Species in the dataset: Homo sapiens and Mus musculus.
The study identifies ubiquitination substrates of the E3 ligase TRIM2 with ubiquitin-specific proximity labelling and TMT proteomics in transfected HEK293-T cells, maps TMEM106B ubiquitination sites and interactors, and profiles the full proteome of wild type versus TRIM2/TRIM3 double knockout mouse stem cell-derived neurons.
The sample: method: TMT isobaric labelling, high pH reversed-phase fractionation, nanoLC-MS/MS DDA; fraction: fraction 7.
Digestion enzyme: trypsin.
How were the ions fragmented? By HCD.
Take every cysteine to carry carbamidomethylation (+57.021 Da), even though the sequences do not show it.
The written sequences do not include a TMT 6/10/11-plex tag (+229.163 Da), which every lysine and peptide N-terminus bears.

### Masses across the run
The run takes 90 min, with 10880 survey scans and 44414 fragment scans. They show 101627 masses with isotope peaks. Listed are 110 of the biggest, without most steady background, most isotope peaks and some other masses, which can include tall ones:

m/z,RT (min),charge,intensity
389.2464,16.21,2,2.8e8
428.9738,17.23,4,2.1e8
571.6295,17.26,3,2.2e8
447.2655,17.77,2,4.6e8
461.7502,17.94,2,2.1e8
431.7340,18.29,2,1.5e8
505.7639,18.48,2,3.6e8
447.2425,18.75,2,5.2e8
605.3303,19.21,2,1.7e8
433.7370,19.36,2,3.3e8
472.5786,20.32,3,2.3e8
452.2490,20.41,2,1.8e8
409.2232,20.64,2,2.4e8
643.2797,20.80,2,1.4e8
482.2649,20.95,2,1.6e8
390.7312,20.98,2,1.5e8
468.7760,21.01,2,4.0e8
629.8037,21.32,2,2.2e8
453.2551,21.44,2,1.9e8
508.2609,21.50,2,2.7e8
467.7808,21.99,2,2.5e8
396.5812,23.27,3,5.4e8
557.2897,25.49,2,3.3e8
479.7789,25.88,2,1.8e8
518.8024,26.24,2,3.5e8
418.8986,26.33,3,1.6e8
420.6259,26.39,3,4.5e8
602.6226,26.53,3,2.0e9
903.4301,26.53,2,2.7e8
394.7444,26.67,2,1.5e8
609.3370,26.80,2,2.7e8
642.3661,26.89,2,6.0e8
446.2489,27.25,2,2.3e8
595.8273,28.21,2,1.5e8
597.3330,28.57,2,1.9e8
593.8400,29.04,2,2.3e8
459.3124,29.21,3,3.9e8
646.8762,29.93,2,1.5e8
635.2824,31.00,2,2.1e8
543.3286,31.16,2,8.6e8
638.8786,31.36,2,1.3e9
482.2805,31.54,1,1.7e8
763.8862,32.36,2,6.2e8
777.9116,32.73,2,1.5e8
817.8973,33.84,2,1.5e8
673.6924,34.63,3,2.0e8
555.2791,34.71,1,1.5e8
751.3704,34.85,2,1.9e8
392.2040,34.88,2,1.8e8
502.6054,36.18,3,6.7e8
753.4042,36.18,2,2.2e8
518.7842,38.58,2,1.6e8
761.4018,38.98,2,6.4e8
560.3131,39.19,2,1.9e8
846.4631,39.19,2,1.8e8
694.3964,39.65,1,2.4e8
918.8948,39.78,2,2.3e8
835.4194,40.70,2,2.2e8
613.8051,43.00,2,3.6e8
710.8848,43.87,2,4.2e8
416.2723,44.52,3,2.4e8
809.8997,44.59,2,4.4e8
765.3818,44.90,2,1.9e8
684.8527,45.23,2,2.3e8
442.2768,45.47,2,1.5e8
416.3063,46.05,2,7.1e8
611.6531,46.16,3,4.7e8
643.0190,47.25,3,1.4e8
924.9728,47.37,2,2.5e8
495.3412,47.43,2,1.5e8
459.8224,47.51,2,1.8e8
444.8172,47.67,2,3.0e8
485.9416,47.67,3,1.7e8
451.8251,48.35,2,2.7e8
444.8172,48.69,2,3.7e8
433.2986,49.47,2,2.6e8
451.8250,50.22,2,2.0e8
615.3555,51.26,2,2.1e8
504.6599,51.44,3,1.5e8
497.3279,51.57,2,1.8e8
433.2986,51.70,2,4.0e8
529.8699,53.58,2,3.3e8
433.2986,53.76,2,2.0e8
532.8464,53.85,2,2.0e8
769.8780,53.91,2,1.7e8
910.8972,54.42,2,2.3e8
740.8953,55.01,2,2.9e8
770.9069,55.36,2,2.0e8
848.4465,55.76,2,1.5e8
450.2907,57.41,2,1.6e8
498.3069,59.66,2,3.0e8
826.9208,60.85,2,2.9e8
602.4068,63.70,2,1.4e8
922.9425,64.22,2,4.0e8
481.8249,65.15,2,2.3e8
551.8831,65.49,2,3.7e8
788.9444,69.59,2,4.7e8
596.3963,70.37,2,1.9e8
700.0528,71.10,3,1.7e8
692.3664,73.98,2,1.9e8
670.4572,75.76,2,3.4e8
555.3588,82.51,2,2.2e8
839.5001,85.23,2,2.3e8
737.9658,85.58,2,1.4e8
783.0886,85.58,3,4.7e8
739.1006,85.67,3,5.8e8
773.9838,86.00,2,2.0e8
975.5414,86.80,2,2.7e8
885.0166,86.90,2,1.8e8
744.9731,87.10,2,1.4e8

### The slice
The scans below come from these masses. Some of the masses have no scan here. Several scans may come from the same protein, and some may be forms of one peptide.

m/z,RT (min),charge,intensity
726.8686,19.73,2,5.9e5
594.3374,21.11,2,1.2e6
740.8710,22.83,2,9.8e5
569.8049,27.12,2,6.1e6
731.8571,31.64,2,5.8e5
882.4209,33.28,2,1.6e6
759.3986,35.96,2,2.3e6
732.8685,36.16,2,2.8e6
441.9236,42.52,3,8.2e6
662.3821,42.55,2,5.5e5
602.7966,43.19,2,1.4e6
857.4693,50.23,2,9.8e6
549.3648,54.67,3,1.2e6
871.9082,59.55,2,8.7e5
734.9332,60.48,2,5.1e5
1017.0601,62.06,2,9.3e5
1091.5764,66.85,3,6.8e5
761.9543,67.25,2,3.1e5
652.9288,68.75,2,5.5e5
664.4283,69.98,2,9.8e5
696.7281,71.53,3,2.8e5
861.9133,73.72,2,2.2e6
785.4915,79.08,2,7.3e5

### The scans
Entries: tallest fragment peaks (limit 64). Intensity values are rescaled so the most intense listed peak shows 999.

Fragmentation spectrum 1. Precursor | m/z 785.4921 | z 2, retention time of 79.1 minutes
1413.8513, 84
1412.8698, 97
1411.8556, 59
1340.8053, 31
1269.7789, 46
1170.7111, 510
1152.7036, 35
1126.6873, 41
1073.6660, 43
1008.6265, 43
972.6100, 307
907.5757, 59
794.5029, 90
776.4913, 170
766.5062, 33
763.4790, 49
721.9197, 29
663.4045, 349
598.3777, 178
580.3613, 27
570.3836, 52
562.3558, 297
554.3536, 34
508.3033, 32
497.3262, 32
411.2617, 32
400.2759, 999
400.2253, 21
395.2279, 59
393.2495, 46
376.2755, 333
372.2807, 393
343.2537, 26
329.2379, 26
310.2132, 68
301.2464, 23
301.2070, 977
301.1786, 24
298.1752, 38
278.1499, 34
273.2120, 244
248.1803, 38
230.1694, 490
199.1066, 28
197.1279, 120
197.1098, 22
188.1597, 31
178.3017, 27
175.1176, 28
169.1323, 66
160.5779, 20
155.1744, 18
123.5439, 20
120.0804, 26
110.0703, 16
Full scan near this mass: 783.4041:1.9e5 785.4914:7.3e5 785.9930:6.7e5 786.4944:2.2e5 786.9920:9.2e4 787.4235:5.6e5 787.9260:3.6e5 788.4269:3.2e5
Rank 1: AVPTPVITWK
Certainty: secure
Not ruled out: -
Protein: Insulin-like growth factor-binding protein-like 1 (Igfbpl1, Q80W15)
Explained peaks:
| m/z | ion |
|---|---|
| 376.2755 | y_1 |
| 562.3558 | y_2 |
| 663.4045 | y_3 |
| 776.4913 | y_4 |
| 972.6100 | y_6 |
| 1073.6660 | y_7 |
| 1170.7111 | y_8 |
| 1269.7789 | y_9 |
| 301.2070 | b_1 |
| 400.2759 | b_2 |
| 497.3262 | b_3 |
| 598.3777 | b_4 |
| 794.5029 | b_6 |
| 907.5757 | b_7 |
| 1008.6265 | b_8 |
| 1152.7036 | y_8-H2O |
| 580.3613 | b_4-H2O |
| 273.2120 | a_1 |
| 372.2807 | a_2 |
| 570.3836 | a_4 |
| 766.5062 | a_6 |
| 169.1323 | int(VP-CO) |
| 197.1279 | int(VP) |
| 199.1066 | int(PT) |
| 298.1752 | int(VPT) |
| 310.2132 | int(PVI) |
| 395.2279 | int(VPTP) |
| 411.2617 | int(TPVI) |
| 230.1694 | cleaved tag |

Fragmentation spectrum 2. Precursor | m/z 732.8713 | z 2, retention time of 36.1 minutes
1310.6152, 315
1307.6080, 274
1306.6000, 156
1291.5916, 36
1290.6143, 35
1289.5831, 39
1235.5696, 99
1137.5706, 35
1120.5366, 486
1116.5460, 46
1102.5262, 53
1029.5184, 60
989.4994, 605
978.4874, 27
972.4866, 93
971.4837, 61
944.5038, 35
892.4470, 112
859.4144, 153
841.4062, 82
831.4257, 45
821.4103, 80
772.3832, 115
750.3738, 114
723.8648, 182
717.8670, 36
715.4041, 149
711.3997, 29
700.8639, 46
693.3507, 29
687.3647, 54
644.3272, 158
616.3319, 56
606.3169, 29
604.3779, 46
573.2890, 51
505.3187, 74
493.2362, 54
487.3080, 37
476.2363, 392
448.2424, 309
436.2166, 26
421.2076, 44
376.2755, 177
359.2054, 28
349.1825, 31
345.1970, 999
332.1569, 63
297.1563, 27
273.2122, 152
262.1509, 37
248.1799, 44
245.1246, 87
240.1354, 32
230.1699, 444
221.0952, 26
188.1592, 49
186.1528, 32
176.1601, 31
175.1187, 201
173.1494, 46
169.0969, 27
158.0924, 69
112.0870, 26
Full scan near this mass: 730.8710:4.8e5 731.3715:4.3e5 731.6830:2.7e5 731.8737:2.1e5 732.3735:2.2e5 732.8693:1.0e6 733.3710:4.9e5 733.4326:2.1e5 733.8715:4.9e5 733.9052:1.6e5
Rank 1: DMPAAGSLGSSSR
Certainty: secure
Not ruled out: -
Protein: FAT atypical cadherin 1 (Fat1, A0A1L1SQU7)
Explained peaks:
| m/z | ion |
|---|---|
| 175.1187 | y_1 |
| 262.1509 | y_2 |
| 349.1825 | y_3 |
| 436.2166 | y_4 |
| 493.2362 | y_5 |
| 606.3169 | y_6 |
| 693.3507 | y_7 |
| 750.3738 | y_8 |
| 821.4103 | y_9 |
| 892.4470 | y_10 |
| 989.4994 | y_11 |
| 1120.5366 | y_12 |
| 345.1970 | b_1 |
| 476.2363 | b_2 |
| 573.2890 | b_3 |
| 644.3272 | b_4 |
| 772.3832 | b_6 |
| 859.4144 | b_7 |
| 1029.5184 | b_9 |
| 1116.5460 | b_10 |
| 1290.6143 | b_12 |
| 158.0924 | y_1-NH3 |
| 245.1246 | y_2-NH3 |
| 332.1569 | y_3-NH3 |
| 971.4837 | y_11-H2O |
| 1102.5262 | y_12-H2O |
| 841.4062 | b_7-H2O |
| 448.2424 | a_2 |
| 616.3319 | a_4 |
| 831.4257 | a_7 |
| 723.8648 | precursor-H2O 2+ |
| 169.0969 | int(PA) |
| 240.1354 | int(PAA) |
| 297.1563 | int(PAAG) |
| 112.0870 | immonium R-NH3 |
| 230.1699 | cleaved tag |

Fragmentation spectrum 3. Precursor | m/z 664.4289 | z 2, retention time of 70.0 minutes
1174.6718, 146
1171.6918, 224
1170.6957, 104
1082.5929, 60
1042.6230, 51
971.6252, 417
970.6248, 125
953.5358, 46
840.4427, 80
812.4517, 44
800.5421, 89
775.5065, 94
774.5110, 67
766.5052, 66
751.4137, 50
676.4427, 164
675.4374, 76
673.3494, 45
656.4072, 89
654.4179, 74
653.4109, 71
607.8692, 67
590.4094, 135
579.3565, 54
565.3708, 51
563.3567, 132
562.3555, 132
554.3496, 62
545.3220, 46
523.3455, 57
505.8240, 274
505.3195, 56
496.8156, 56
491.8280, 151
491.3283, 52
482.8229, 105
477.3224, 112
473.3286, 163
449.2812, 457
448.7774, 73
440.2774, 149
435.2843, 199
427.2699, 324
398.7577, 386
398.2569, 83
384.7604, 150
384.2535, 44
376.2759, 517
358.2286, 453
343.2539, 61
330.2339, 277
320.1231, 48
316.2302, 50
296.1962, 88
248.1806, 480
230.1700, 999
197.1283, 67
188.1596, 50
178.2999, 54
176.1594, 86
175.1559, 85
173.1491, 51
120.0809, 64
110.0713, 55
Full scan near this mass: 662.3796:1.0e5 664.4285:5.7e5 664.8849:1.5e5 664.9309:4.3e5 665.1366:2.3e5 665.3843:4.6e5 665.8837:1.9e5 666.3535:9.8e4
Rank 1: QPVVLWK
Certainty: probable
Not ruled out: -
Protein: General transcription factor 3C polypeptide 4 (Gtf3c4, Q8BMQ2)
Explained peaks:
| m/z | ion |
|---|---|
| 376.2759 | y_1 |
| 562.3555 | y_2 |
| 675.4374 | y_3 |
| 774.5110 | y_4 |
| 970.6248 | y_6 |
| 358.2286 | b_1 |
| 554.3496 | b_3 |
| 653.4109 | b_4 |
| 766.5052 | b_5 |
| 545.3220 | y_2-NH3 |
| 330.2339 | a_1 |
| 296.1962 | int(PVV) |
| 230.1700 | cleaved tag |

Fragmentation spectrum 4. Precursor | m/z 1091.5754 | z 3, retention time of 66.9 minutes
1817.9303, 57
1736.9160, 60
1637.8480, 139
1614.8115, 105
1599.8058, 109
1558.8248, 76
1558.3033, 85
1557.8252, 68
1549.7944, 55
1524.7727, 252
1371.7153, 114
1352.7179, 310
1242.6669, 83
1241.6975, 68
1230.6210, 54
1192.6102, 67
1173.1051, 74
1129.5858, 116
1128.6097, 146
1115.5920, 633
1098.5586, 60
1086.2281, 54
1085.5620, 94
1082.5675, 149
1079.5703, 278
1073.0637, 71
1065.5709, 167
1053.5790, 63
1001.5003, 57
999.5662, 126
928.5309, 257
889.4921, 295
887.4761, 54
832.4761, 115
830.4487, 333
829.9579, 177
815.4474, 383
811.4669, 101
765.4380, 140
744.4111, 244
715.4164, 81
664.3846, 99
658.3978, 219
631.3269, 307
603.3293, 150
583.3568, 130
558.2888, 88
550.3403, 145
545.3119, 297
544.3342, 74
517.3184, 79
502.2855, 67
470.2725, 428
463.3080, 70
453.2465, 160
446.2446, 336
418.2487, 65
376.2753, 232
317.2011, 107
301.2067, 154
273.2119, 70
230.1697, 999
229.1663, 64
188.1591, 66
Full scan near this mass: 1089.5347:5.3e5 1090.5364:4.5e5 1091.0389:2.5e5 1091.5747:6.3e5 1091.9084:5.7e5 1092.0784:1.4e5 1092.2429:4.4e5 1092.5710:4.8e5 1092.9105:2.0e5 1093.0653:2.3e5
Rank 1: ASNELALAELEEDEGKPEGPANSSK
Certainty: secure
Not ruled out: -
Protein: Ras-related protein Rab-15 (Rab15, Q8K386)
Explained peaks:
| m/z | ion |
|---|---|
| 376.2753 | y_1 |
| 463.3080 | y_2 |
| 550.3403 | y_3 |
| 664.3846 | y_4 |
| 832.4761 | y_6 |
| 889.4921 | y_7 |
| 1115.5920 | y_9 |
| 765.4380 | y_11 2+ |
| 829.9579 | y_12 2+ |
| 887.4761 | y_13 2+ |
| 1073.0637 | y_16 2+ |
| 1173.1051 | y_18 2+ |
| 301.2067 | b_1 |
| 502.2855 | b_3 |
| 631.3269 | b_4 |
| 744.4111 | b_5 |
| 815.4474 | b_6 |
| 928.5309 | b_7 |
| 999.5662 | b_8 |
| 1128.6097 | b_9 |
| 1241.6975 | b_10 |
| 1614.8115 | b_13 |
| 1079.5703 | b_16 2+ |
| 1192.6102 | b_18 2+ |
| 1001.5003 | y_8-NH3 |
| 1098.5586 | y_9-NH3 |
| 1352.7179 | b_11-H2O |
| 273.2119 | a_1 |
| 603.3293 | a_4 |
| 1085.5620 | precursor-H2O 3+ |
| 544.3342 | int(EGK) |
| 230.1697 | cleaved tag |
Probably mixed in: SEVIGDGNQIEVEIPPTR (2+, m/z 1091.58): b_2 446.2446, y_4 470.2725, b_3 545.3119, y_5 583.3568, b_4 658.3978, b_5 715.4164, y_7 811.4669, b_6 830.4487, y_14 1524.7727, b_13 1599.8058, y_15 1637.8480, y_16 1736.9160

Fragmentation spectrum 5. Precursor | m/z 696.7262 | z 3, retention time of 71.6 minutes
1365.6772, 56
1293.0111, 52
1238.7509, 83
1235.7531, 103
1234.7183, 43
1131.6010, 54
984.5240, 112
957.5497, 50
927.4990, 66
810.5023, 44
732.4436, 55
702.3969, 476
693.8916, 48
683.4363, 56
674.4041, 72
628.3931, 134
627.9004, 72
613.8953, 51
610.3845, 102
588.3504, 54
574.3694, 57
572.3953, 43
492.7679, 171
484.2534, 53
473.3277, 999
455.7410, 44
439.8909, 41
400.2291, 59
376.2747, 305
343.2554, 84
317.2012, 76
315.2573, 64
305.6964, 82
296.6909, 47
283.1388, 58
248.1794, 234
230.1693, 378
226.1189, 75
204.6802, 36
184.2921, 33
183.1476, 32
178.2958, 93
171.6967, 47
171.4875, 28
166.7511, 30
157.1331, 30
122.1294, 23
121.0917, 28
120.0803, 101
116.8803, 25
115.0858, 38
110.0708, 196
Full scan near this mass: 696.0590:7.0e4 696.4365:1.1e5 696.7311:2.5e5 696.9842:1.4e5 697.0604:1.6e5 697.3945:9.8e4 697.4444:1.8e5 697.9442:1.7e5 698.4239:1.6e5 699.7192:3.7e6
Rank 1: ITSGNPQGFFSIHPK
Certainty: secure
Not ruled out: -
Protein: FAT atypical cadherin 1 (Fat1, A0A1L1SQU7)
Explained peaks:
| m/z | ion |
|---|---|
| 376.2747 | y_1 |
| 473.3277 | y_2 |
| 610.3845 | y_3 |
| 305.6964 | y_3 2+ |
| 810.5023 | y_5 |
| 693.8916 | y_10 2+ |
| 343.2554 | b_1 |
| 588.3504 | b_4 |
| 702.3969 | b_5 |
| 927.4990 | b_7 |
| 984.5240 | b_8 |
| 1131.6010 | b_9 |
| 1365.6772 | b_11 |
| 315.2573 | a_1 |
| 674.4041 | a_5 |
| 226.1189 | int(PQ) |
| 283.1388 | int(PQG) |
| 110.0708 | immonium H |
| 120.0803 | immonium F |
| 230.1693 | cleaved tag |

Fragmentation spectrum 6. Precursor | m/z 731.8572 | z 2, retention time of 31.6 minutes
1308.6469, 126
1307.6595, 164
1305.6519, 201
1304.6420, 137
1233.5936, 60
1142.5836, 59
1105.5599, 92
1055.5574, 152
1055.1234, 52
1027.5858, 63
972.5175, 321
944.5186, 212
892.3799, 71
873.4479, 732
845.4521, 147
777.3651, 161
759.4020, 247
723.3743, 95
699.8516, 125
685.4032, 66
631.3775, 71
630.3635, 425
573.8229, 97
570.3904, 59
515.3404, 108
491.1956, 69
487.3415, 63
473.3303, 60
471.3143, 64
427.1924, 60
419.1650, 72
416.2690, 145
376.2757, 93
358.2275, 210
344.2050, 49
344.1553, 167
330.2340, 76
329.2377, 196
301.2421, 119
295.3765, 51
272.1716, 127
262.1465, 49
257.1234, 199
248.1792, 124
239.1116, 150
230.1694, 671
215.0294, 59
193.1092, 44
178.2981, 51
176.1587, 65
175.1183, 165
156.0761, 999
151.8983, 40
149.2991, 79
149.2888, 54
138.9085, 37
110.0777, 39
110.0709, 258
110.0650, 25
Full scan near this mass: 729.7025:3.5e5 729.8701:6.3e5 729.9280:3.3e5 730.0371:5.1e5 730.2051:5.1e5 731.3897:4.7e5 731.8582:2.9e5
Rank 1: VSVDENVM[Oxidation]STH
Certainty: secure
Not ruled out: -
Protein: FAT atypical cadherin 1 (Fat1, A0A1L1SQU7)
Explained peaks:
| m/z | ion |
|---|---|
| 156.0761 | y_1 |
| 257.1234 | y_2 |
| 344.1553 | y_3 |
| 329.2377 | b_1 |
| 416.2690 | b_2 |
| 515.3404 | b_3 |
| 630.3635 | b_4 |
| 759.4020 | b_5 |
| 873.4479 | b_6 |
| 972.5175 | b_7 |
| 239.1116 | y_2-H2O |
| 427.1924 | y_4-CH4SO |
| 1055.5574 | b_8-CH4SO |
| 1142.5836 | b_9-CH4SO |
| 301.2421 | a_1 |
| 487.3415 | a_3 |
| 845.4521 | a_6 |
| 944.5186 | a_7 |
| 699.8516 | precursor-CH4SO 2+ |
| 110.0709 | immonium H |
| 230.1694 | cleaved tag |

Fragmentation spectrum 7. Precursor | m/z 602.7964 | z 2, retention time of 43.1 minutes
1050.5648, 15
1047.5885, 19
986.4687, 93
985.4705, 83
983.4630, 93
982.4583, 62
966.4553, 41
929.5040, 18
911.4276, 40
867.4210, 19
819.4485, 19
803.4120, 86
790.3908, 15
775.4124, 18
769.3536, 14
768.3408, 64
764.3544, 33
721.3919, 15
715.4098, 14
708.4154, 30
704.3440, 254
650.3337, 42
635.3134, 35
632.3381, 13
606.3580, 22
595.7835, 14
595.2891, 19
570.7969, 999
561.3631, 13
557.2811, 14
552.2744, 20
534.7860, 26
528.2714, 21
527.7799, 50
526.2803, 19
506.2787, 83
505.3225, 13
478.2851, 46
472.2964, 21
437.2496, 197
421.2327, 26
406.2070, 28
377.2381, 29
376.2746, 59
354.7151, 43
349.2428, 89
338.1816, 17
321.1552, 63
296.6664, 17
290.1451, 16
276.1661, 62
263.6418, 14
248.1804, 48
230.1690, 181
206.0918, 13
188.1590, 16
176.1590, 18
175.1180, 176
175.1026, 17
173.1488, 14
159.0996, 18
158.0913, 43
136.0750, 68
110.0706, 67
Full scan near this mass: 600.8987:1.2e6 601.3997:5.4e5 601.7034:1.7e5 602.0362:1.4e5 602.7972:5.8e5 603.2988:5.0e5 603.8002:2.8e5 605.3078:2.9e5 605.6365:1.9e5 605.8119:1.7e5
Rank 1: FEM[Oxidation]DVYR
Certainty: secure
Not ruled out: -
Protein: FAT atypical cadherin 1 (Fat1, A0A1L1SQU7)
Explained peaks:
| m/z | ion |
|---|---|
| 175.1180 | y_1 |
| 338.1816 | y_2 |
| 437.2496 | y_3 |
| 552.2744 | y_4 |
| 377.2381 | b_1 |
| 506.2787 | b_2 |
| 768.3408 | b_4 |
| 158.0913 | y_1-NH3 |
| 321.1552 | y_2-NH3 |
| 635.3134 | y_5-CH4SO |
| 764.3544 | y_6-CH4SO |
| 704.3440 | b_4-CH4SO |
| 803.4120 | b_5-CH4SO |
| 349.2428 | a_1 |
| 478.2851 | a_2 |
| 570.7969 | precursor-CH4SO 2+ |
| 136.0750 | immonium Y |
| 230.1690 | cleaved tag |

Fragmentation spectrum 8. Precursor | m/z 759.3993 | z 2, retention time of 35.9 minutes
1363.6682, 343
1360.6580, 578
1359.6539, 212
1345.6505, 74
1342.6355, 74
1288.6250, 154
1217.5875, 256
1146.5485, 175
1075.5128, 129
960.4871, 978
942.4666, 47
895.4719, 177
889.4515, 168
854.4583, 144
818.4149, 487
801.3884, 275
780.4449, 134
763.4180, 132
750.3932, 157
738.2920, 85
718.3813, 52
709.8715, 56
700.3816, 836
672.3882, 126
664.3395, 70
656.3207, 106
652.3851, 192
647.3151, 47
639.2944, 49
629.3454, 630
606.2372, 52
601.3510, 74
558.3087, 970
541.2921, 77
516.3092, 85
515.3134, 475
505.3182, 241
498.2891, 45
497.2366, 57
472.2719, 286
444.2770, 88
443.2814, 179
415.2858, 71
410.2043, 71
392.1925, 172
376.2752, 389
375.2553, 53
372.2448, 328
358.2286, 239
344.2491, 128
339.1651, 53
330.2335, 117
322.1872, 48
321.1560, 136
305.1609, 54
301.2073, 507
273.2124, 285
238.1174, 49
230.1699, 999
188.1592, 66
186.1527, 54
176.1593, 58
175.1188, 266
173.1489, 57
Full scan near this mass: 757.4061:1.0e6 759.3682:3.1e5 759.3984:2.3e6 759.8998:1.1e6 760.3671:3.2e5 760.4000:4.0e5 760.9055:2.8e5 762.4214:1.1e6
Rank 1: AAADAAPGPSASFR
Certainty: secure
Not ruled out: -
Protein: General transcription factor 3C polypeptide 4 (Gtf3c4, Q8BMQ2)
Explained peaks:
| m/z | ion |
|---|---|
| 175.1188 | y_1 |
| 322.1872 | y_2 |
| 664.3395 | y_6 |
| 818.4149 | y_8 |
| 889.4515 | y_9 |
| 960.4871 | y_10 |
| 1075.5128 | y_11 |
| 1146.5485 | y_12 |
| 1217.5875 | y_13 |
| 301.2073 | b_1 |
| 372.2448 | b_2 |
| 443.2814 | b_3 |
| 558.3087 | b_4 |
| 629.3454 | b_5 |
| 700.3816 | b_6 |
| 854.4583 | b_8 |
| 305.1609 | y_2-NH3 |
| 392.1925 | y_3-NH3 |
| 647.3151 | y_6-NH3 |
| 801.3884 | y_8-NH3 |
| 273.2124 | a_1 |
| 344.2491 | a_2 |
| 415.2858 | a_3 |
| 601.3510 | a_5 |
| 672.3882 | a_6 |
| 750.3932 | precursor-H2O 2+ |
| 339.1651 | int(PGPS) |
| 410.2043 | int(PGPSA) |
| 497.2366 | int(PGPSAS) |
| 230.1699 | cleaved tag |

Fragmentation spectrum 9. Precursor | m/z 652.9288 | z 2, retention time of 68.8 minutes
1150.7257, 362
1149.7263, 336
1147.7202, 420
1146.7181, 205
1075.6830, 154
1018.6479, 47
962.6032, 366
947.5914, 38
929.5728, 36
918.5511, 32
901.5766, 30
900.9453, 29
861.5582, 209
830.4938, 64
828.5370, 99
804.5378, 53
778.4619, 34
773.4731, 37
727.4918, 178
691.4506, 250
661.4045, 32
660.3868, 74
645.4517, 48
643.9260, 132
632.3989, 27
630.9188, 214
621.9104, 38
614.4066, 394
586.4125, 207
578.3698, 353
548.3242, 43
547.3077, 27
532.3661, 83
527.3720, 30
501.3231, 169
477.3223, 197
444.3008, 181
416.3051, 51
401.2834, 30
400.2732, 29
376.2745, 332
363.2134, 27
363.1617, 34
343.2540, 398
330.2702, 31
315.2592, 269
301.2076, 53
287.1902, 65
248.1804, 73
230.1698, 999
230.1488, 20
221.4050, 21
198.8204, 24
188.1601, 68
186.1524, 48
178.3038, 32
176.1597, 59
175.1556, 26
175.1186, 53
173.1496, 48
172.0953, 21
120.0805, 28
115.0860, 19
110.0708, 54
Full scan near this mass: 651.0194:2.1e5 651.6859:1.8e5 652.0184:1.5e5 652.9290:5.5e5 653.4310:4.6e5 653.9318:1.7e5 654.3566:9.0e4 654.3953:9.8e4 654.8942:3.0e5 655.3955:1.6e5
Rank 1: LTGLITTK
Certainty: secure
Not ruled out: -
Protein: FAT atypical cadherin 1 (Fat1, A0A1L1SQU7)
Explained peaks:
| m/z | ion |
|---|---|
| 376.2745 | y_1 |
| 477.3223 | y_2 |
| 578.3698 | y_3 |
| 691.4506 | y_4 |
| 804.5378 | y_5 |
| 861.5582 | y_6 |
| 962.6032 | y_7 |
| 343.2540 | b_1 |
| 444.3008 | b_2 |
| 501.3231 | b_3 |
| 614.4066 | b_4 |
| 727.4918 | b_5 |
| 828.5370 | b_6 |
| 315.2592 | a_1 |
| 416.3051 | a_2 |
| 586.4125 | a_4 |
| 643.9260 | precursor-H2O 2+ |
| 230.1698 | cleaved tag |

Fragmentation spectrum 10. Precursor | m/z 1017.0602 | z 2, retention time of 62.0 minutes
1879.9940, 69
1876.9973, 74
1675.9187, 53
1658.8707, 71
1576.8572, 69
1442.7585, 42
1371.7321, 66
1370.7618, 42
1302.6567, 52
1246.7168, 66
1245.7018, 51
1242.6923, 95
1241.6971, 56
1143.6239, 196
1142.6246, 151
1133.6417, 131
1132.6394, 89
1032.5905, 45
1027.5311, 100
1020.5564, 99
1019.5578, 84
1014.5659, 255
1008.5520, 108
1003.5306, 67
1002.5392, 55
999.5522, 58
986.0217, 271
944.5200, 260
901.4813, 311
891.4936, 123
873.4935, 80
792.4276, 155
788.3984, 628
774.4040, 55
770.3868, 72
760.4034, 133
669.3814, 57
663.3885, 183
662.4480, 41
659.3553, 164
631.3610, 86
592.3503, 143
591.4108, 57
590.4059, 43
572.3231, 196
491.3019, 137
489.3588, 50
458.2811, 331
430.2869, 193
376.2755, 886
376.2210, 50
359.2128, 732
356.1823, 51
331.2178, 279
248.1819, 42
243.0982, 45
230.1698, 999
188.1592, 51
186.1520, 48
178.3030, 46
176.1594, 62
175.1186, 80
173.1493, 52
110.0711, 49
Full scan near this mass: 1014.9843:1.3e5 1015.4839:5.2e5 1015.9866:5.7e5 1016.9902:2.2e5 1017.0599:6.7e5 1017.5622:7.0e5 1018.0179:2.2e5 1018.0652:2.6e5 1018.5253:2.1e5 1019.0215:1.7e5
Rank 1: EVNSEIIQVEATDK
Certainty: secure
Not ruled out: -
Protein: FAT atypical cadherin 1 (Fat1, A0A1L1SQU7)
Explained peaks:
| m/z | ion |
|---|---|
| 376.2755 | y_1 |
| 491.3019 | y_2 |
| 592.3503 | y_3 |
| 663.3885 | y_4 |
| 792.4276 | y_5 |
| 891.4936 | y_6 |
| 1019.5578 | y_7 |
| 1132.6394 | y_8 |
| 359.2128 | b_1 |
| 458.2811 | b_2 |
| 572.3231 | b_3 |
| 659.3553 | b_4 |
| 788.3984 | b_5 |
| 901.4813 | b_6 |
| 1014.5659 | b_7 |
| 1142.6246 | b_8 |
| 1241.6971 | b_9 |
| 873.4935 | y_6-H2O |
| 1002.5392 | y_7-NH3 |
| 770.3868 | b_5-H2O |
| 331.2178 | a_1 |
| 430.2869 | a_2 |
| 631.3610 | a_4 |
| 760.4034 | a_5 |
| 1008.5520 | precursor-NH3 2+ |
| 230.1698 | cleaved tag |
| 1020.5564 | y_7 isotope |
| 1143.6239 | b_8 isotope |

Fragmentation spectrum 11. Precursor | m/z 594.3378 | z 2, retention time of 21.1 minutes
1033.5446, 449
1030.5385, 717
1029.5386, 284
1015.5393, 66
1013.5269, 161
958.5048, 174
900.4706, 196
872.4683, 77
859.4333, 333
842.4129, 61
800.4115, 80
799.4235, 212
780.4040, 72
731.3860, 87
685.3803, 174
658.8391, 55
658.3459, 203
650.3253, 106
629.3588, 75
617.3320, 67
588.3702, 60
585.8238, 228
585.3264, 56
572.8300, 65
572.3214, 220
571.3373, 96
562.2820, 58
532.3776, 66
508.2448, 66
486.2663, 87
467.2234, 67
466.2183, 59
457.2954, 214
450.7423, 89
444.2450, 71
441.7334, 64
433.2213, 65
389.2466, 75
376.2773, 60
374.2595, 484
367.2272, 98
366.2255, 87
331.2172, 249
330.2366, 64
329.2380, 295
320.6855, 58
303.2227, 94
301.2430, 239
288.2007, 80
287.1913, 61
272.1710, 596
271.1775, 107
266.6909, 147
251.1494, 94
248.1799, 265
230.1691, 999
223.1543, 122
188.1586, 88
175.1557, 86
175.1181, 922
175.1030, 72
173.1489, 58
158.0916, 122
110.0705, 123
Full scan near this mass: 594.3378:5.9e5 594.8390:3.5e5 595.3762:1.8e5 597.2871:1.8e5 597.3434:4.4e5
Rank 1: VQNNNTLR
Certainty: secure
Not ruled out: -
Protein: Serine/threonine-protein kinase SMG1 (Smg1, Q8BKX6)
Explained peaks:
| m/z | ion |
|---|---|
| 175.1181 | y_1 |
| 288.2007 | y_2 |
| 389.2466 | y_3 |
| 617.3320 | y_5 |
| 859.4333 | y_7 |
| 329.2380 | b_1 |
| 457.2954 | b_2 |
| 571.3373 | b_3 |
| 685.3803 | b_4 |
| 799.4235 | b_5 |
| 900.4706 | b_6 |
| 158.0916 | y_1-NH3 |
| 271.1775 | y_2-NH3 |
| 486.2663 | y_4-NH3 |
| 842.4129 | y_7-NH3 |
| 301.2430 | a_1 |
| 585.3264 | precursor-H2O 2+ |
| 585.8238 | precursor-NH3 2+ |
| 230.1691 | cleaved tag |

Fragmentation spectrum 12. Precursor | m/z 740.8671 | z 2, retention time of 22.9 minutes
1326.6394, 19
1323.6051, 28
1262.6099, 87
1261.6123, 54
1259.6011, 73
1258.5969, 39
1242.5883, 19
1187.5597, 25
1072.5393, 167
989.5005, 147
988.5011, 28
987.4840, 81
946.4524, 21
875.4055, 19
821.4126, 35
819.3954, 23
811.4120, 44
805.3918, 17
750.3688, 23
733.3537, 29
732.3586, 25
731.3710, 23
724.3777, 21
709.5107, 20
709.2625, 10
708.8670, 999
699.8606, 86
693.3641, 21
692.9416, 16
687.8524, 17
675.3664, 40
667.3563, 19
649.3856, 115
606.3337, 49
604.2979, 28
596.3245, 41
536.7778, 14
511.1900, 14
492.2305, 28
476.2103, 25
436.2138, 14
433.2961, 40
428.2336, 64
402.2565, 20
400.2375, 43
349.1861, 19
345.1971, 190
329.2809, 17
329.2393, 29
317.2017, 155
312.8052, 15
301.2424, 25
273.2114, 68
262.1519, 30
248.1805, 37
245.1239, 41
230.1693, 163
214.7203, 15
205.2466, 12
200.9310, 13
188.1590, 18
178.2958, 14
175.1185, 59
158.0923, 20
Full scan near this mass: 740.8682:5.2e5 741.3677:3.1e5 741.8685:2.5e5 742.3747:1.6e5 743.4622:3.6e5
Compared with scan 2, this peptide measures about 15.99 Da heavier. The peaks in common include scan 2's y_1, y_2, y_3, y_4, y_7, y_8, y_9 and y_11. Shifted by that mass: scan 2's b_2 to 492.2305, b_7 to 875.4055.
Rank 1: DM[Oxidation]PAAGSLGSSSR
Certainty: secure
Not ruled out: -
Protein: FAT atypical cadherin 1 (Fat1, A0A1L1SQU7)
Explained peaks:
| m/z | ion |
|---|---|
| 175.1185 | y_1 |
| 262.1519 | y_2 |
| 349.1861 | y_3 |
| 436.2138 | y_4 |
| 693.3641 | y_7 |
| 750.3688 | y_8 |
| 821.4126 | y_9 |
| 989.5005 | y_11 |
| 345.1971 | b_1 |
| 492.2305 | b_2 |
| 731.3710 | b_5 |
| 875.4055 | b_7 |
| 988.5011 | b_8 |
| 158.0923 | y_1-NH3 |
| 245.1239 | y_2-NH3 |
| 476.2103 | y_5-NH3 |
| 733.3537 | y_8-NH3 |
| 1072.5393 | y_12-CH4SO |
| 428.2336 | b_2-CH4SO |
| 596.3245 | b_4-CH4SO |
| 667.3563 | b_5-CH4SO |
| 724.3777 | b_6-CH4SO |
| 811.4120 | b_7-CH4SO |
| 317.2017 | a_1 |
| 708.8670 | precursor-CH4SO 2+ |
| 732.3586 | precursor-NH3 2+ |
| 230.1693 | cleaved tag |

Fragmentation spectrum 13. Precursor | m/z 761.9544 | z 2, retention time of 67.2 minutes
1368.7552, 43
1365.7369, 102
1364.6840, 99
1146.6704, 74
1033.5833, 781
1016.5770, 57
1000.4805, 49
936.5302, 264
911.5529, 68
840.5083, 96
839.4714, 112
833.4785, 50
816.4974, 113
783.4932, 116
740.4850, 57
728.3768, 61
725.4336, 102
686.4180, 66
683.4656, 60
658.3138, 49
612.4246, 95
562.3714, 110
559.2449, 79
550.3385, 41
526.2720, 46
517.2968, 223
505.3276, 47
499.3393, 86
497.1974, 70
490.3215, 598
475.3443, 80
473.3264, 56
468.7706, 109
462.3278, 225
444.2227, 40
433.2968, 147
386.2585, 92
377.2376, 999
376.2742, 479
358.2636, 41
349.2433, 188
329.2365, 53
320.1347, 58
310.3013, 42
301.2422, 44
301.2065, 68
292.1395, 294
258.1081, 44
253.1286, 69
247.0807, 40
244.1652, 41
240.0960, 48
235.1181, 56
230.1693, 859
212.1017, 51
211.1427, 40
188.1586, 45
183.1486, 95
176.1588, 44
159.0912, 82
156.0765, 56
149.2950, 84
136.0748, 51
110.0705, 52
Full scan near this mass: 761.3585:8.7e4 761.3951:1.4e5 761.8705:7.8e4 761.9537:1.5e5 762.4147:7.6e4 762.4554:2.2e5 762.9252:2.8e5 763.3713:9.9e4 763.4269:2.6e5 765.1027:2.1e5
Rank 1: FIPPNYSVK
Certainty: secure
Not ruled out: -
Protein: FAT atypical cadherin 1 (Fat1, A0A1L1SQU7)
Explained peaks:
| m/z | ion |
|---|---|
| 376.2742 | y_1 |
| 475.3443 | y_2 |
| 562.3714 | y_3 |
| 725.4336 | y_4 |
| 839.4714 | y_5 |
| 936.5302 | y_6 |
| 468.7706 | y_6 2+ |
| 1033.5833 | y_7 |
| 517.2968 | y_7 2+ |
| 1146.6704 | y_8 |
| 377.2376 | b_1 |
| 490.3215 | b_2 |
| 358.2636 | y_1-H2O |
| 349.2433 | a_1 |
| 462.3278 | a_2 |
| 183.1486 | int(IP-CO) |
| 211.1427 | int(IP) |
| 212.1017 | int(PN) |
| 559.2449 | int(PPNYS) |
| 658.3138 | int(PPNYSV) |
| 136.0748 | immonium Y |
| 230.1693 | cleaved tag |

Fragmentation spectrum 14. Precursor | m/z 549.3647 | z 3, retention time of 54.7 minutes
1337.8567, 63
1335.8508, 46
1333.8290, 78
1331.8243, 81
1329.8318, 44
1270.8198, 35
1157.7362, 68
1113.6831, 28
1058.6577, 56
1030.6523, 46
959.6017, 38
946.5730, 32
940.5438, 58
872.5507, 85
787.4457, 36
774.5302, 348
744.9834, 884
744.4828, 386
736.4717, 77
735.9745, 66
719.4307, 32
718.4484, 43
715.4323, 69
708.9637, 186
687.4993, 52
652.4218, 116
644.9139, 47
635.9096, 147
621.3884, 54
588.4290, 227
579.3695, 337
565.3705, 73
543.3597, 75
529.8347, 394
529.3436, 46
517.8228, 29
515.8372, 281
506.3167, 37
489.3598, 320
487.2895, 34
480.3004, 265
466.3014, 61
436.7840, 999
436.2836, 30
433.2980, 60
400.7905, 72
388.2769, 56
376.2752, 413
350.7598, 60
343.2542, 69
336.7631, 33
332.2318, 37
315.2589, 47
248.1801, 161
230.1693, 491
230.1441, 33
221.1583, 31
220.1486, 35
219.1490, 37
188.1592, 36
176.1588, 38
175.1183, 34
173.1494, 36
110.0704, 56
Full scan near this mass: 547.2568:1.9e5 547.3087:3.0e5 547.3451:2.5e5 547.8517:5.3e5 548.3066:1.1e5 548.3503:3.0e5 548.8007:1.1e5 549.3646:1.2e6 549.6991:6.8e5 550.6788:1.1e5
Rank 1: LKGDSVVLK
Certainty: secure
Not ruled out: -
Protein: Immunoglobulin superfamily member 8 (Igsf8, Q8R366)
Explained peaks:
| m/z | ion |
|---|---|
| 376.2752 | y_1 |
| 489.3598 | y_2 |
| 588.4290 | y_3 |
| 687.4993 | y_4 |
| 774.5302 | y_5 |
| 946.5730 | y_7 |
| 652.4218 | y_8 2+ |
| 343.2542 | b_1 |
| 350.7598 | b_2 2+ |
| 436.7840 | b_4 2+ |
| 959.6017 | b_5 |
| 480.3004 | b_5 2+ |
| 1058.6577 | b_6 |
| 529.8347 | b_6 2+ |
| 1157.7362 | b_7 |
| 579.3695 | b_7 2+ |
| 1270.8198 | b_8 |
| 635.9096 | b_8 2+ |
| 315.2589 | a_1 |
| 543.3597 | precursor-H2O 3+ |
| 230.1693 | cleaved tag |

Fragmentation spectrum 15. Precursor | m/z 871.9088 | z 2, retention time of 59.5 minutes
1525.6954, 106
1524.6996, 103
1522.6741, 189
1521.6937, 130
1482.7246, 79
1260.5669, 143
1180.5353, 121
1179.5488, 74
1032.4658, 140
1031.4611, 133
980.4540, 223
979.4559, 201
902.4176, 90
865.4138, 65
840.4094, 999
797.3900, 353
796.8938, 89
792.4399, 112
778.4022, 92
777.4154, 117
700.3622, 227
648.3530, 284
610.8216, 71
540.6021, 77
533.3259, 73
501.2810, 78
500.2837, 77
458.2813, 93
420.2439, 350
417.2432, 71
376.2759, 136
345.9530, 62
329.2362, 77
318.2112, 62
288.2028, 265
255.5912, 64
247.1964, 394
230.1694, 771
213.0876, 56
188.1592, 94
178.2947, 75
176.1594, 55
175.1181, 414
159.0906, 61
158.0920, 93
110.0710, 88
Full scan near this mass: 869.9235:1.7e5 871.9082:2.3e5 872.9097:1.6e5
Rank 1: W[Trp->Kynurenin]LDESDAEM[Oxidation]ELR
Certainty: probable
Not ruled out: -
Protein: Very-long-chain (3R)-3-hydroxyacyl-CoA dehydratase 3 (Hacd3, Q8K2C9)
Explained peaks:
| m/z | ion |
|---|---|
| 175.1181 | y_1 |
| 288.2028 | y_2 |
| 417.2432 | y_3 |
| 420.2439 | b_1 |
| 533.3259 | b_2 |
| 648.3530 | b_3 |
| 979.4559 | b_6 |
| 1179.5488 | b_8 |
| 158.0920 | y_1-NH3 |
| 500.2837 | y_4-CH4SO |
| 700.3622 | y_6-CH4SO |
| 902.4176 | y_8-CH4SO |
| 1031.4611 | y_9-CH4SO |
| 159.0906 | immonium W |
| 230.1694 | cleaved tag |
| 980.4540 | b_6 isotope |
| 1032.4658 | y_9-CH4SO isotope |

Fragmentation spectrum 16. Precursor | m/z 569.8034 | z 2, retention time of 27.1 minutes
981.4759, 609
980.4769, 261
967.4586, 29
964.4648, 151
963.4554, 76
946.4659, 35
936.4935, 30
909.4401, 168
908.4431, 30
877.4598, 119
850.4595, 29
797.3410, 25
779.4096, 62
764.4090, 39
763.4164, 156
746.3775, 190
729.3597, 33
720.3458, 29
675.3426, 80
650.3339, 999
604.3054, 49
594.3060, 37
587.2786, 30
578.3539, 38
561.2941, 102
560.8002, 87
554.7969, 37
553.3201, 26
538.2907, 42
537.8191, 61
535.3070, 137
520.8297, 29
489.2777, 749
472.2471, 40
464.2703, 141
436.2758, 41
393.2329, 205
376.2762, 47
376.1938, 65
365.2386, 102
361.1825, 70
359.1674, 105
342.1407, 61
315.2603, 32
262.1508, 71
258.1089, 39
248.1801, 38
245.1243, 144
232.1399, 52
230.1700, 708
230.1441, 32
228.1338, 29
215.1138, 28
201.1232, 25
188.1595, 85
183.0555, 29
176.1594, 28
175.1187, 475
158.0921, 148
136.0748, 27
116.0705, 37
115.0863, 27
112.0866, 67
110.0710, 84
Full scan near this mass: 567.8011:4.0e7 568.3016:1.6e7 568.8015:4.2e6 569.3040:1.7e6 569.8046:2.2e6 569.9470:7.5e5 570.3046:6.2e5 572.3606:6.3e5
Rank 1: YAADINSR
Certainty: secure
Not ruled out: -
Protein: Serine/threonine-protein kinase SMG1 (Smg1, Q8BKX6)
Explained peaks:
| m/z | ion |
|---|---|
| 175.1187 | y_1 |
| 262.1508 | y_2 |
| 376.1938 | y_3 |
| 489.2777 | y_4 |
| 604.3054 | y_5 |
| 675.3426 | y_6 |
| 746.3775 | y_7 |
| 393.2329 | b_1 |
| 464.2703 | b_2 |
| 535.3070 | b_3 |
| 650.3339 | b_4 |
| 763.4164 | b_5 |
| 877.4598 | b_6 |
| 158.0921 | y_1-NH3 |
| 245.1243 | y_2-NH3 |
| 359.1674 | y_3-NH3 |
| 472.2471 | y_4-NH3 |
| 587.2786 | y_5-NH3 |
| 365.2386 | a_1 |
| 436.2758 | a_2 |
| 560.8002 | precursor-H2O 2+ |
| 561.2941 | precursor-NH3 2+ |
| 228.1338 | int(IN) |
| 258.1089 | int(AAD) |
| 112.0866 | immonium R-NH3 |
| 136.0748 | immonium Y |
| 230.1700 | cleaved tag |

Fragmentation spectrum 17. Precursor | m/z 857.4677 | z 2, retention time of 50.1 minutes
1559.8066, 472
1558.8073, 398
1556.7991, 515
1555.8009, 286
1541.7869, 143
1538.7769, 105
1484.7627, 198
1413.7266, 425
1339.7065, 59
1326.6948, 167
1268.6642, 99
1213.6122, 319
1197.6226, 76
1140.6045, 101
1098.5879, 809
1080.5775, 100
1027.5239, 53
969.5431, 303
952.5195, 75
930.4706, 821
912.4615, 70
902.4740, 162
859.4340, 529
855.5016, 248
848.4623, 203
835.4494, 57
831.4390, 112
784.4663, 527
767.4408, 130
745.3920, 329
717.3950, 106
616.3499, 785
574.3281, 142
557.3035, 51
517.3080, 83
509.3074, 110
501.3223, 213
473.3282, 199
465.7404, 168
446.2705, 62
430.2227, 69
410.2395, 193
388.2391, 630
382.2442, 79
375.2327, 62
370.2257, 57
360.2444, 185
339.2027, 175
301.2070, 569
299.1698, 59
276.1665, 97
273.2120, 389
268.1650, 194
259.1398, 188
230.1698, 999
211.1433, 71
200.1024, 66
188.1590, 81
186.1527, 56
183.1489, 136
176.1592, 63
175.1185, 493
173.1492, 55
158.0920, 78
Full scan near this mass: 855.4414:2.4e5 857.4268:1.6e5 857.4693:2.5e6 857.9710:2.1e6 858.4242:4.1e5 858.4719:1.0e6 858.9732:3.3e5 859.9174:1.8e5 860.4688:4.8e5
Rank 1: ASIDENAPIGAAVTR
Certainty: secure
Not ruled out: -
Protein: FAT atypical cadherin 1 (Fat1, A0A1L1SQU7)
Explained peaks:
| m/z | ion |
|---|---|
| 175.1185 | y_1 |
| 276.1665 | y_2 |
| 375.2327 | y_3 |
| 446.2705 | y_4 |
| 517.3080 | y_5 |
| 574.3281 | y_6 |
| 784.4663 | y_8 |
| 855.5016 | y_9 |
| 969.5431 | y_10 |
| 1098.5879 | y_11 |
| 1213.6122 | y_12 |
| 1326.6948 | y_13 |
| 1413.7266 | y_14 |
| 301.2070 | b_1 |
| 388.2391 | b_2 |
| 501.3223 | b_3 |
| 616.3499 | b_4 |
| 745.3920 | b_5 |
| 859.4340 | b_6 |
| 930.4706 | b_7 |
| 1027.5239 | b_8 |
| 1140.6045 | b_9 |
| 1197.6226 | b_10 |
| 1268.6642 | b_11 |
| 1339.7065 | b_12 |
| 158.0920 | y_1-NH3 |
| 259.1398 | y_2-NH3 |
| 557.3035 | y_6-NH3 |
| 767.4408 | y_8-NH3 |
| 952.5195 | y_10-NH3 |
| 1080.5775 | y_11-H2O |
| 370.2257 | b_2-H2O |
| 912.4615 | b_7-H2O |
| 273.2120 | a_1 |
| 360.2444 | a_2 |
| 473.3282 | a_3 |
| 717.3950 | a_5 |
| 831.4390 | a_6 |
| 902.4740 | a_7 |
| 848.4623 | precursor-H2O 2+ |
| 183.1489 | int(PI-CO) |
| 200.1024 | int(GAA) |
| 211.1433 | int(PI) |
| 268.1650 | int(PIG) |
| 299.1698 | int(GAAV) |
| 339.2027 | int(APIG) |
| 410.2395 | int(PIGAA) |
| 509.3074 | int(PIGAAV) |
| 230.1698 | cleaved tag |

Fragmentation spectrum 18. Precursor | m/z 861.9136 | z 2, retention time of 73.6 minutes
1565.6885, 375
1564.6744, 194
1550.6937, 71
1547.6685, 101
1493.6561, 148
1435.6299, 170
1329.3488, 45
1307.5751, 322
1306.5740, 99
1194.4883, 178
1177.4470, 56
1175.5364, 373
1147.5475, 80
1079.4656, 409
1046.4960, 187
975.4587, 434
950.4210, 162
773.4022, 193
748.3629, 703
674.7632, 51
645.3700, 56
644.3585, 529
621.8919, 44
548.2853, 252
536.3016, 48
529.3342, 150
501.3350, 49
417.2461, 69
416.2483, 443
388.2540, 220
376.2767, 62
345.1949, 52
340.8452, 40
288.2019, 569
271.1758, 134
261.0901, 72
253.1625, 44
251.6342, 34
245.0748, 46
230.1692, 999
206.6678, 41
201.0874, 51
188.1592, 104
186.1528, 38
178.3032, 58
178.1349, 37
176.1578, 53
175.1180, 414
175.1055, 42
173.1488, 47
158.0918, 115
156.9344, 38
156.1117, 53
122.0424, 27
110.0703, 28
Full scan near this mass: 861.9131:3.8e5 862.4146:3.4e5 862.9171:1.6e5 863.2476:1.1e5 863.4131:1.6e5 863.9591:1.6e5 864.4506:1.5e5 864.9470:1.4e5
Against scan 15, this peptide measures about 19.99 Da lighter. The peaks in common include scan 15's y_1, y_2 and y_3.
Rank 1: WLDESDAEMELR
Certainty: secure
Not ruled out: -
Protein: Very-long-chain (3R)-3-hydroxyacyl-CoA dehydratase 3 (Hacd3, Q8K2C9)
Explained peaks:
| m/z | ion |
|---|---|
| 175.1180 | y_1 |
| 288.2019 | y_2 |
| 417.2461 | y_3 |
| 548.2853 | y_4 |
| 748.3629 | y_6 |
| 950.4210 | y_8 |
| 1079.4656 | y_9 |
| 1194.4883 | y_10 |
| 1307.5751 | y_11 |
| 416.2483 | b_1 |
| 529.3342 | b_2 |
| 644.3585 | b_3 |
| 773.4022 | b_4 |
| 975.4587 | b_6 |
| 1046.4960 | b_7 |
| 1175.5364 | b_8 |
| 1306.5740 | b_9 |
| 1435.6299 | b_10 |
| 158.0918 | y_1-NH3 |
| 271.1758 | y_2-NH3 |
| 388.2540 | a_1 |
| 501.3350 | a_2 |
| 1147.5475 | a_8 |
| 201.0874 | int(AE) |
| 245.0748 | int(DE) |
| 261.0901 | int(EM) |
| 230.1692 | cleaved tag |

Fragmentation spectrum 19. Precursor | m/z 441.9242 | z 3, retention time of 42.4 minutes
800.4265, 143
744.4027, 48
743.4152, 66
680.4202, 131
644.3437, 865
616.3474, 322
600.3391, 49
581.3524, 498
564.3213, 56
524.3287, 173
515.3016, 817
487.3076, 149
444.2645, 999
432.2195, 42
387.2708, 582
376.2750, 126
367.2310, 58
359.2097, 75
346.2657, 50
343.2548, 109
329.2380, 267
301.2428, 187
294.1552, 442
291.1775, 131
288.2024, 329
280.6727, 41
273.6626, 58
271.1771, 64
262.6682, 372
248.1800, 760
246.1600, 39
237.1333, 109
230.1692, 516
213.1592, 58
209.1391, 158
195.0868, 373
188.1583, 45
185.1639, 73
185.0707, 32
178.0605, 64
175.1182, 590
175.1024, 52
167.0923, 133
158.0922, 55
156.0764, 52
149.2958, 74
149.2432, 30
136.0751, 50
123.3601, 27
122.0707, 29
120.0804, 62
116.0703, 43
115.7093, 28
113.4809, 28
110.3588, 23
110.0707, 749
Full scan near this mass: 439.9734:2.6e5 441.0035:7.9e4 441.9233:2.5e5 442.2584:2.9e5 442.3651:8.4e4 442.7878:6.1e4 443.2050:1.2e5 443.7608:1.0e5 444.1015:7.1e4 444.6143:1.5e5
Rank 1: VDAEVGHVIR
Certainty: secure
Not ruled out: -
Protein: FAT atypical cadherin 1 (Fat1, A0A1L1SQU7)
Explained peaks:
| m/z | ion |
|---|---|
| 175.1182 | y_1 |
| 288.2024 | y_2 |
| 387.2708 | y_3 |
| 524.3287 | y_4 |
| 262.6682 | y_4 2+ |
| 581.3524 | y_5 |
| 291.1775 | y_5 2+ |
| 680.4202 | y_6 |
| 329.2380 | b_1 |
| 444.2645 | b_2 |
| 515.3016 | b_3 |
| 644.3437 | b_4 |
| 743.4152 | b_5 |
| 800.4265 | b_6 |
| 158.0922 | y_1-NH3 |
| 271.1771 | y_2-NH3 |
| 564.3213 | y_5-NH3 |
| 301.2428 | a_1 |
| 487.3076 | a_3 |
| 616.3474 | a_4 |
| 167.0923 | int(GH-CO) |
| 185.1639 | int(VI-CO) |
| 195.0868 | int(GH) |
| 209.1391 | int(HV-CO) |
| 213.1592 | int(VI) |
| 237.1333 | int(HV) |
| 294.1552 | int(VGH) |
| 110.0707 | immonium H |
| 230.1692 | cleaved tag |

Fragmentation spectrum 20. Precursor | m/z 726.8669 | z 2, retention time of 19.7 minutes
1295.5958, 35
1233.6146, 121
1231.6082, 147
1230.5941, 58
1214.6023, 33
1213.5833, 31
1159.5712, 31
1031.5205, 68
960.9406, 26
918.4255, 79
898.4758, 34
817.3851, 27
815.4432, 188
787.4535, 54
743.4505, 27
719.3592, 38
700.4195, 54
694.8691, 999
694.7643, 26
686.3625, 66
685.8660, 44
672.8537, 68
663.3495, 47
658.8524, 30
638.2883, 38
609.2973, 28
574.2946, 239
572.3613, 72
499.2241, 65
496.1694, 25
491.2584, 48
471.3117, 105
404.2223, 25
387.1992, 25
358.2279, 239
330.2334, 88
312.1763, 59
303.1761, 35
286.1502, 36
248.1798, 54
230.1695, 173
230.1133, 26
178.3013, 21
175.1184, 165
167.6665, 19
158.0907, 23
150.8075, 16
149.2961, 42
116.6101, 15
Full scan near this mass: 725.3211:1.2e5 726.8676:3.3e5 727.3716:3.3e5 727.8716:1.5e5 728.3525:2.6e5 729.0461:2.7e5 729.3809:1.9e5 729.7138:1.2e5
Rank 1: QLTQDM[Oxidation]STQR
Certainty: secure
Not ruled out: -
Protein: Serine/threonine-protein kinase SMG1 (Smg1, Q8BKX6)
Explained peaks:
| m/z | ion |
|---|---|
| 175.1184 | y_1 |
| 303.1761 | y_2 |
| 404.2223 | y_3 |
| 491.2584 | y_4 |
| 638.2883 | y_5 |
| 358.2279 | b_1 |
| 471.3117 | b_2 |
| 572.3613 | b_3 |
| 700.4195 | b_4 |
| 815.4432 | b_5 |
| 158.0907 | y_1-NH3 |
| 286.1502 | y_2-NH3 |
| 387.1992 | y_3-NH3 |
| 574.2946 | y_5-CH4SO |
| 918.4255 | y_8-CH4SO |
| 898.4758 | b_6-CH4SO |
| 330.2334 | a_1 |
| 787.4535 | a_5 |
| 694.8691 | precursor-CH4SO 2+ |
| 230.1695 | cleaved tag |

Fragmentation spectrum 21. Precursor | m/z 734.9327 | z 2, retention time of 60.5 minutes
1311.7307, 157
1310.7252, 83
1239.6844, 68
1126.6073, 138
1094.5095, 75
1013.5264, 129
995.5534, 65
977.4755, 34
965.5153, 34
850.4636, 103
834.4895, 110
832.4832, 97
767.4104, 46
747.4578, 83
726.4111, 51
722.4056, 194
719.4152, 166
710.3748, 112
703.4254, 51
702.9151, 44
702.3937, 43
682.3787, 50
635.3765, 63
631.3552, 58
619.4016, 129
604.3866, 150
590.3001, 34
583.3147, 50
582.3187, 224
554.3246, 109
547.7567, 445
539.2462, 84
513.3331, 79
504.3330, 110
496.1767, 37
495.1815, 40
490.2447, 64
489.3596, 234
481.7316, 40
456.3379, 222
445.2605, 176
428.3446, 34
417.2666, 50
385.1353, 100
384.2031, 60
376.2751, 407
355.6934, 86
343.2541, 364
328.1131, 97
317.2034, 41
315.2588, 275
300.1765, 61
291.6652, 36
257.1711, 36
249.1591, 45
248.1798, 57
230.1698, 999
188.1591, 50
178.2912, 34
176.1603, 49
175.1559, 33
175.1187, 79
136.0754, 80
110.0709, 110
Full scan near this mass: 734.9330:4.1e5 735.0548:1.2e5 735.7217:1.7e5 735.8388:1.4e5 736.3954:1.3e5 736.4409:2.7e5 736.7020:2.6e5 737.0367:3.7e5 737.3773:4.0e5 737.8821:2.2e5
Rank 1: ILYQSMQK
Certainty: secure
Not ruled out: -
Protein: General transcription factor 3C polypeptide 4 (Gtf3c4, Q8BMQ2)
Explained peaks:
| m/z | ion |
|---|---|
| 376.2751 | y_1 |
| 504.3330 | y_2 |
| 635.3765 | y_3 |
| 722.4056 | y_4 |
| 850.4636 | y_5 |
| 1013.5264 | y_6 |
| 1126.6073 | y_7 |
| 343.2541 | b_1 |
| 456.3379 | b_2 |
| 619.4016 | b_3 |
| 747.4578 | b_4 |
| 834.4895 | b_5 |
| 315.2588 | a_1 |
| 428.3446 | a_2 |
| 136.0754 | immonium Y |
| 230.1698 | cleaved tag |
Probably mixed in: SQHQGPDDIYLDDLK (3+, m/z 734.72): b_2 445.2605, y_2 489.3596, b_3 582.3187, y_3 604.3866, b_4 710.3748, y_4 719.4152, y_6 995.5534, b_8 1094.5095

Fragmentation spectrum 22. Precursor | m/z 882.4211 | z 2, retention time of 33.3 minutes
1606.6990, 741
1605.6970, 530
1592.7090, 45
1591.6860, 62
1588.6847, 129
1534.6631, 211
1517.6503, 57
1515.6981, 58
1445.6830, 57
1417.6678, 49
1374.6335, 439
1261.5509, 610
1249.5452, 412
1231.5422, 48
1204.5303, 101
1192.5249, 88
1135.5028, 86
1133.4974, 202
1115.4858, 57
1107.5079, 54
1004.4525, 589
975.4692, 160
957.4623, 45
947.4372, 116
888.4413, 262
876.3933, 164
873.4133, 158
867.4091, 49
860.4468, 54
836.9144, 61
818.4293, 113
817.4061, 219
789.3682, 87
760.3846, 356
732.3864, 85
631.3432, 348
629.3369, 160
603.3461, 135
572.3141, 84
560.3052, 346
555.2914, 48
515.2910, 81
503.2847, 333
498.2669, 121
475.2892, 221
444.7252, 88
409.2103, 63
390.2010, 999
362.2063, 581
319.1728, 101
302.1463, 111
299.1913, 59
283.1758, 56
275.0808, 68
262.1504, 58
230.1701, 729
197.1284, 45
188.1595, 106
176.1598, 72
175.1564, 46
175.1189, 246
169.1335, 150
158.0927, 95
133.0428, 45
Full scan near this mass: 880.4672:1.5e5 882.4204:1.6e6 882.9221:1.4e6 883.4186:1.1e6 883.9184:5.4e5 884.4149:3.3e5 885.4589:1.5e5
Rank 1: CLGAEGASCGGPVGSR
Certainty: secure
Not ruled out: -
Protein: Insulin-like growth factor-binding protein-like 1 (Igfbpl1, Q80W15)
Explained peaks:
| m/z | ion |
|---|---|
| 175.1189 | y_1 |
| 262.1504 | y_2 |
| 319.1728 | y_3 |
| 515.2910 | y_5 |
| 572.3141 | y_6 |
| 629.3369 | y_7 |
| 789.3682 | y_8 |
| 876.3933 | y_9 |
| 947.4372 | y_10 |
| 1004.4525 | y_11 |
| 1133.4974 | y_12 |
| 1204.5303 | y_13 |
| 1261.5509 | y_14 |
| 1374.6335 | y_15 |
| 390.2010 | b_1 |
| 503.2847 | b_2 |
| 560.3052 | b_3 |
| 631.3432 | b_4 |
| 760.3846 | b_5 |
| 817.4061 | b_6 |
| 888.4413 | b_7 |
| 975.4692 | b_8 |
| 1135.5028 | b_9 |
| 1192.5249 | b_10 |
| 1249.5452 | b_11 |
| 1445.6830 | b_13 |
| 158.0927 | y_1-NH3 |
| 302.1463 | y_3-NH3 |
| 498.2669 | y_5-NH3 |
| 555.2914 | y_6-NH3 |
| 1115.4858 | y_12-H2O |
| 957.4623 | b_8-H2O |
| 1231.5422 | b_11-H2O |
| 362.2063 | a_1 |
| 475.2892 | a_2 |
| 603.3461 | a_4 |
| 732.3864 | a_5 |
| 860.4468 | a_7 |
| 1107.5079 | a_9 |
| 1417.6678 | a_13 |
| 873.4133 | precursor-H2O 2+ |
| 169.1335 | int(PV-CO) |
| 197.1284 | int(PV) |
| 275.0808 | int(CGG) |
| 133.0428 | immonium C(cam) |
| 230.1701 | cleaved tag |

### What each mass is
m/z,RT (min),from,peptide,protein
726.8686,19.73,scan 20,QLTQDM[Oxidation]STQR,Smg1
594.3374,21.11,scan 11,VQNNNTLR,Smg1
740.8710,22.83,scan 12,DM[Oxidation]PAAGSLGSSSR,Fat1
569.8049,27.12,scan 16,YAADINSR,Smg1
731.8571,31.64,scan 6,VSVDENVM[Oxidation]STH,Fat1
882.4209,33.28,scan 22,CLGAEGASCGGPVGSR,Igfbpl1
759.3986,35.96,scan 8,AAADAAPGPSASFR,Gtf3c4
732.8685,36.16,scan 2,DMPAAGSLGSSSR,Fat1
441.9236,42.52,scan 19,VDAEVGHVIR,Fat1
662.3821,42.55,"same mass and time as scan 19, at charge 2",VDAEVGHVIR,Fat1
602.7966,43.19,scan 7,FEM[Oxidation]DVYR,Fat1
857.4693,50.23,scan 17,ASIDENAPIGAAVTR,Fat1
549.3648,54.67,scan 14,LKGDSVVLK,Igsf8
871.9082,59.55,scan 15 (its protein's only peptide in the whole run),W[Trp->Kynurenin]LDESDAEM[Oxidation]ELR,Hacd3 (rests on one peptide)
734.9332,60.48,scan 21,ILYQSMQK,Gtf3c4
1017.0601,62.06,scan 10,EVNSEIIQVEATDK,Fat1
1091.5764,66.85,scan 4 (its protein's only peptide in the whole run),ASNELALAELEEDEGKPEGPANSSK,Rab15 (rests on one peptide)
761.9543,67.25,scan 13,FIPPNYSVK,Fat1
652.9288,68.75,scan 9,LTGLITTK,Fat1
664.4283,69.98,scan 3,QPVVLWK,Gtf3c4
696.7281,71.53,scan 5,ITSGNPQGFFSIHPK,Fat1
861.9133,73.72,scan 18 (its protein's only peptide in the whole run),WLDESDAEMELR,Hacd3 (rests on one peptide)
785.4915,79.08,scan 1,AVPTPVITWK,Igfbpl1

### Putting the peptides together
- Scans 1 and 22: 2 peptides of Insulin-like growth factor-binding protein-like 1 (Igfbpl1, Q80W15). These scans cover residues 61-76 and 172-181 of its 270 residues.
- Scans 2, 5, 6, 7, 9, 10, 12, 13, 17 and 19: 9 peptides of FAT atypical cadherin 1 (Fat1, A0A1L1SQU7). These scans cover residues 368-374, 471-485, 837-850, 928-936, 1179-1193, 2117-2126, 2676-2683, 3777-3787 and 4524-4536 of its 4645 residues.
- Scans 3, 8 and 21: 3 peptides of General transcription factor 3C polypeptide 4 (Gtf3c4, Q8BMQ2). These scans cover residues 31-44, 354-360 and 579-586 of its 817 residues.
- Scans 11, 16 and 20: 3 peptides of Serine/threonine-protein kinase SMG1 (Smg1, Q8BKX6). These scans cover residues 1989-1996, 2711-2718 and 3375-3384 of its 3658 residues.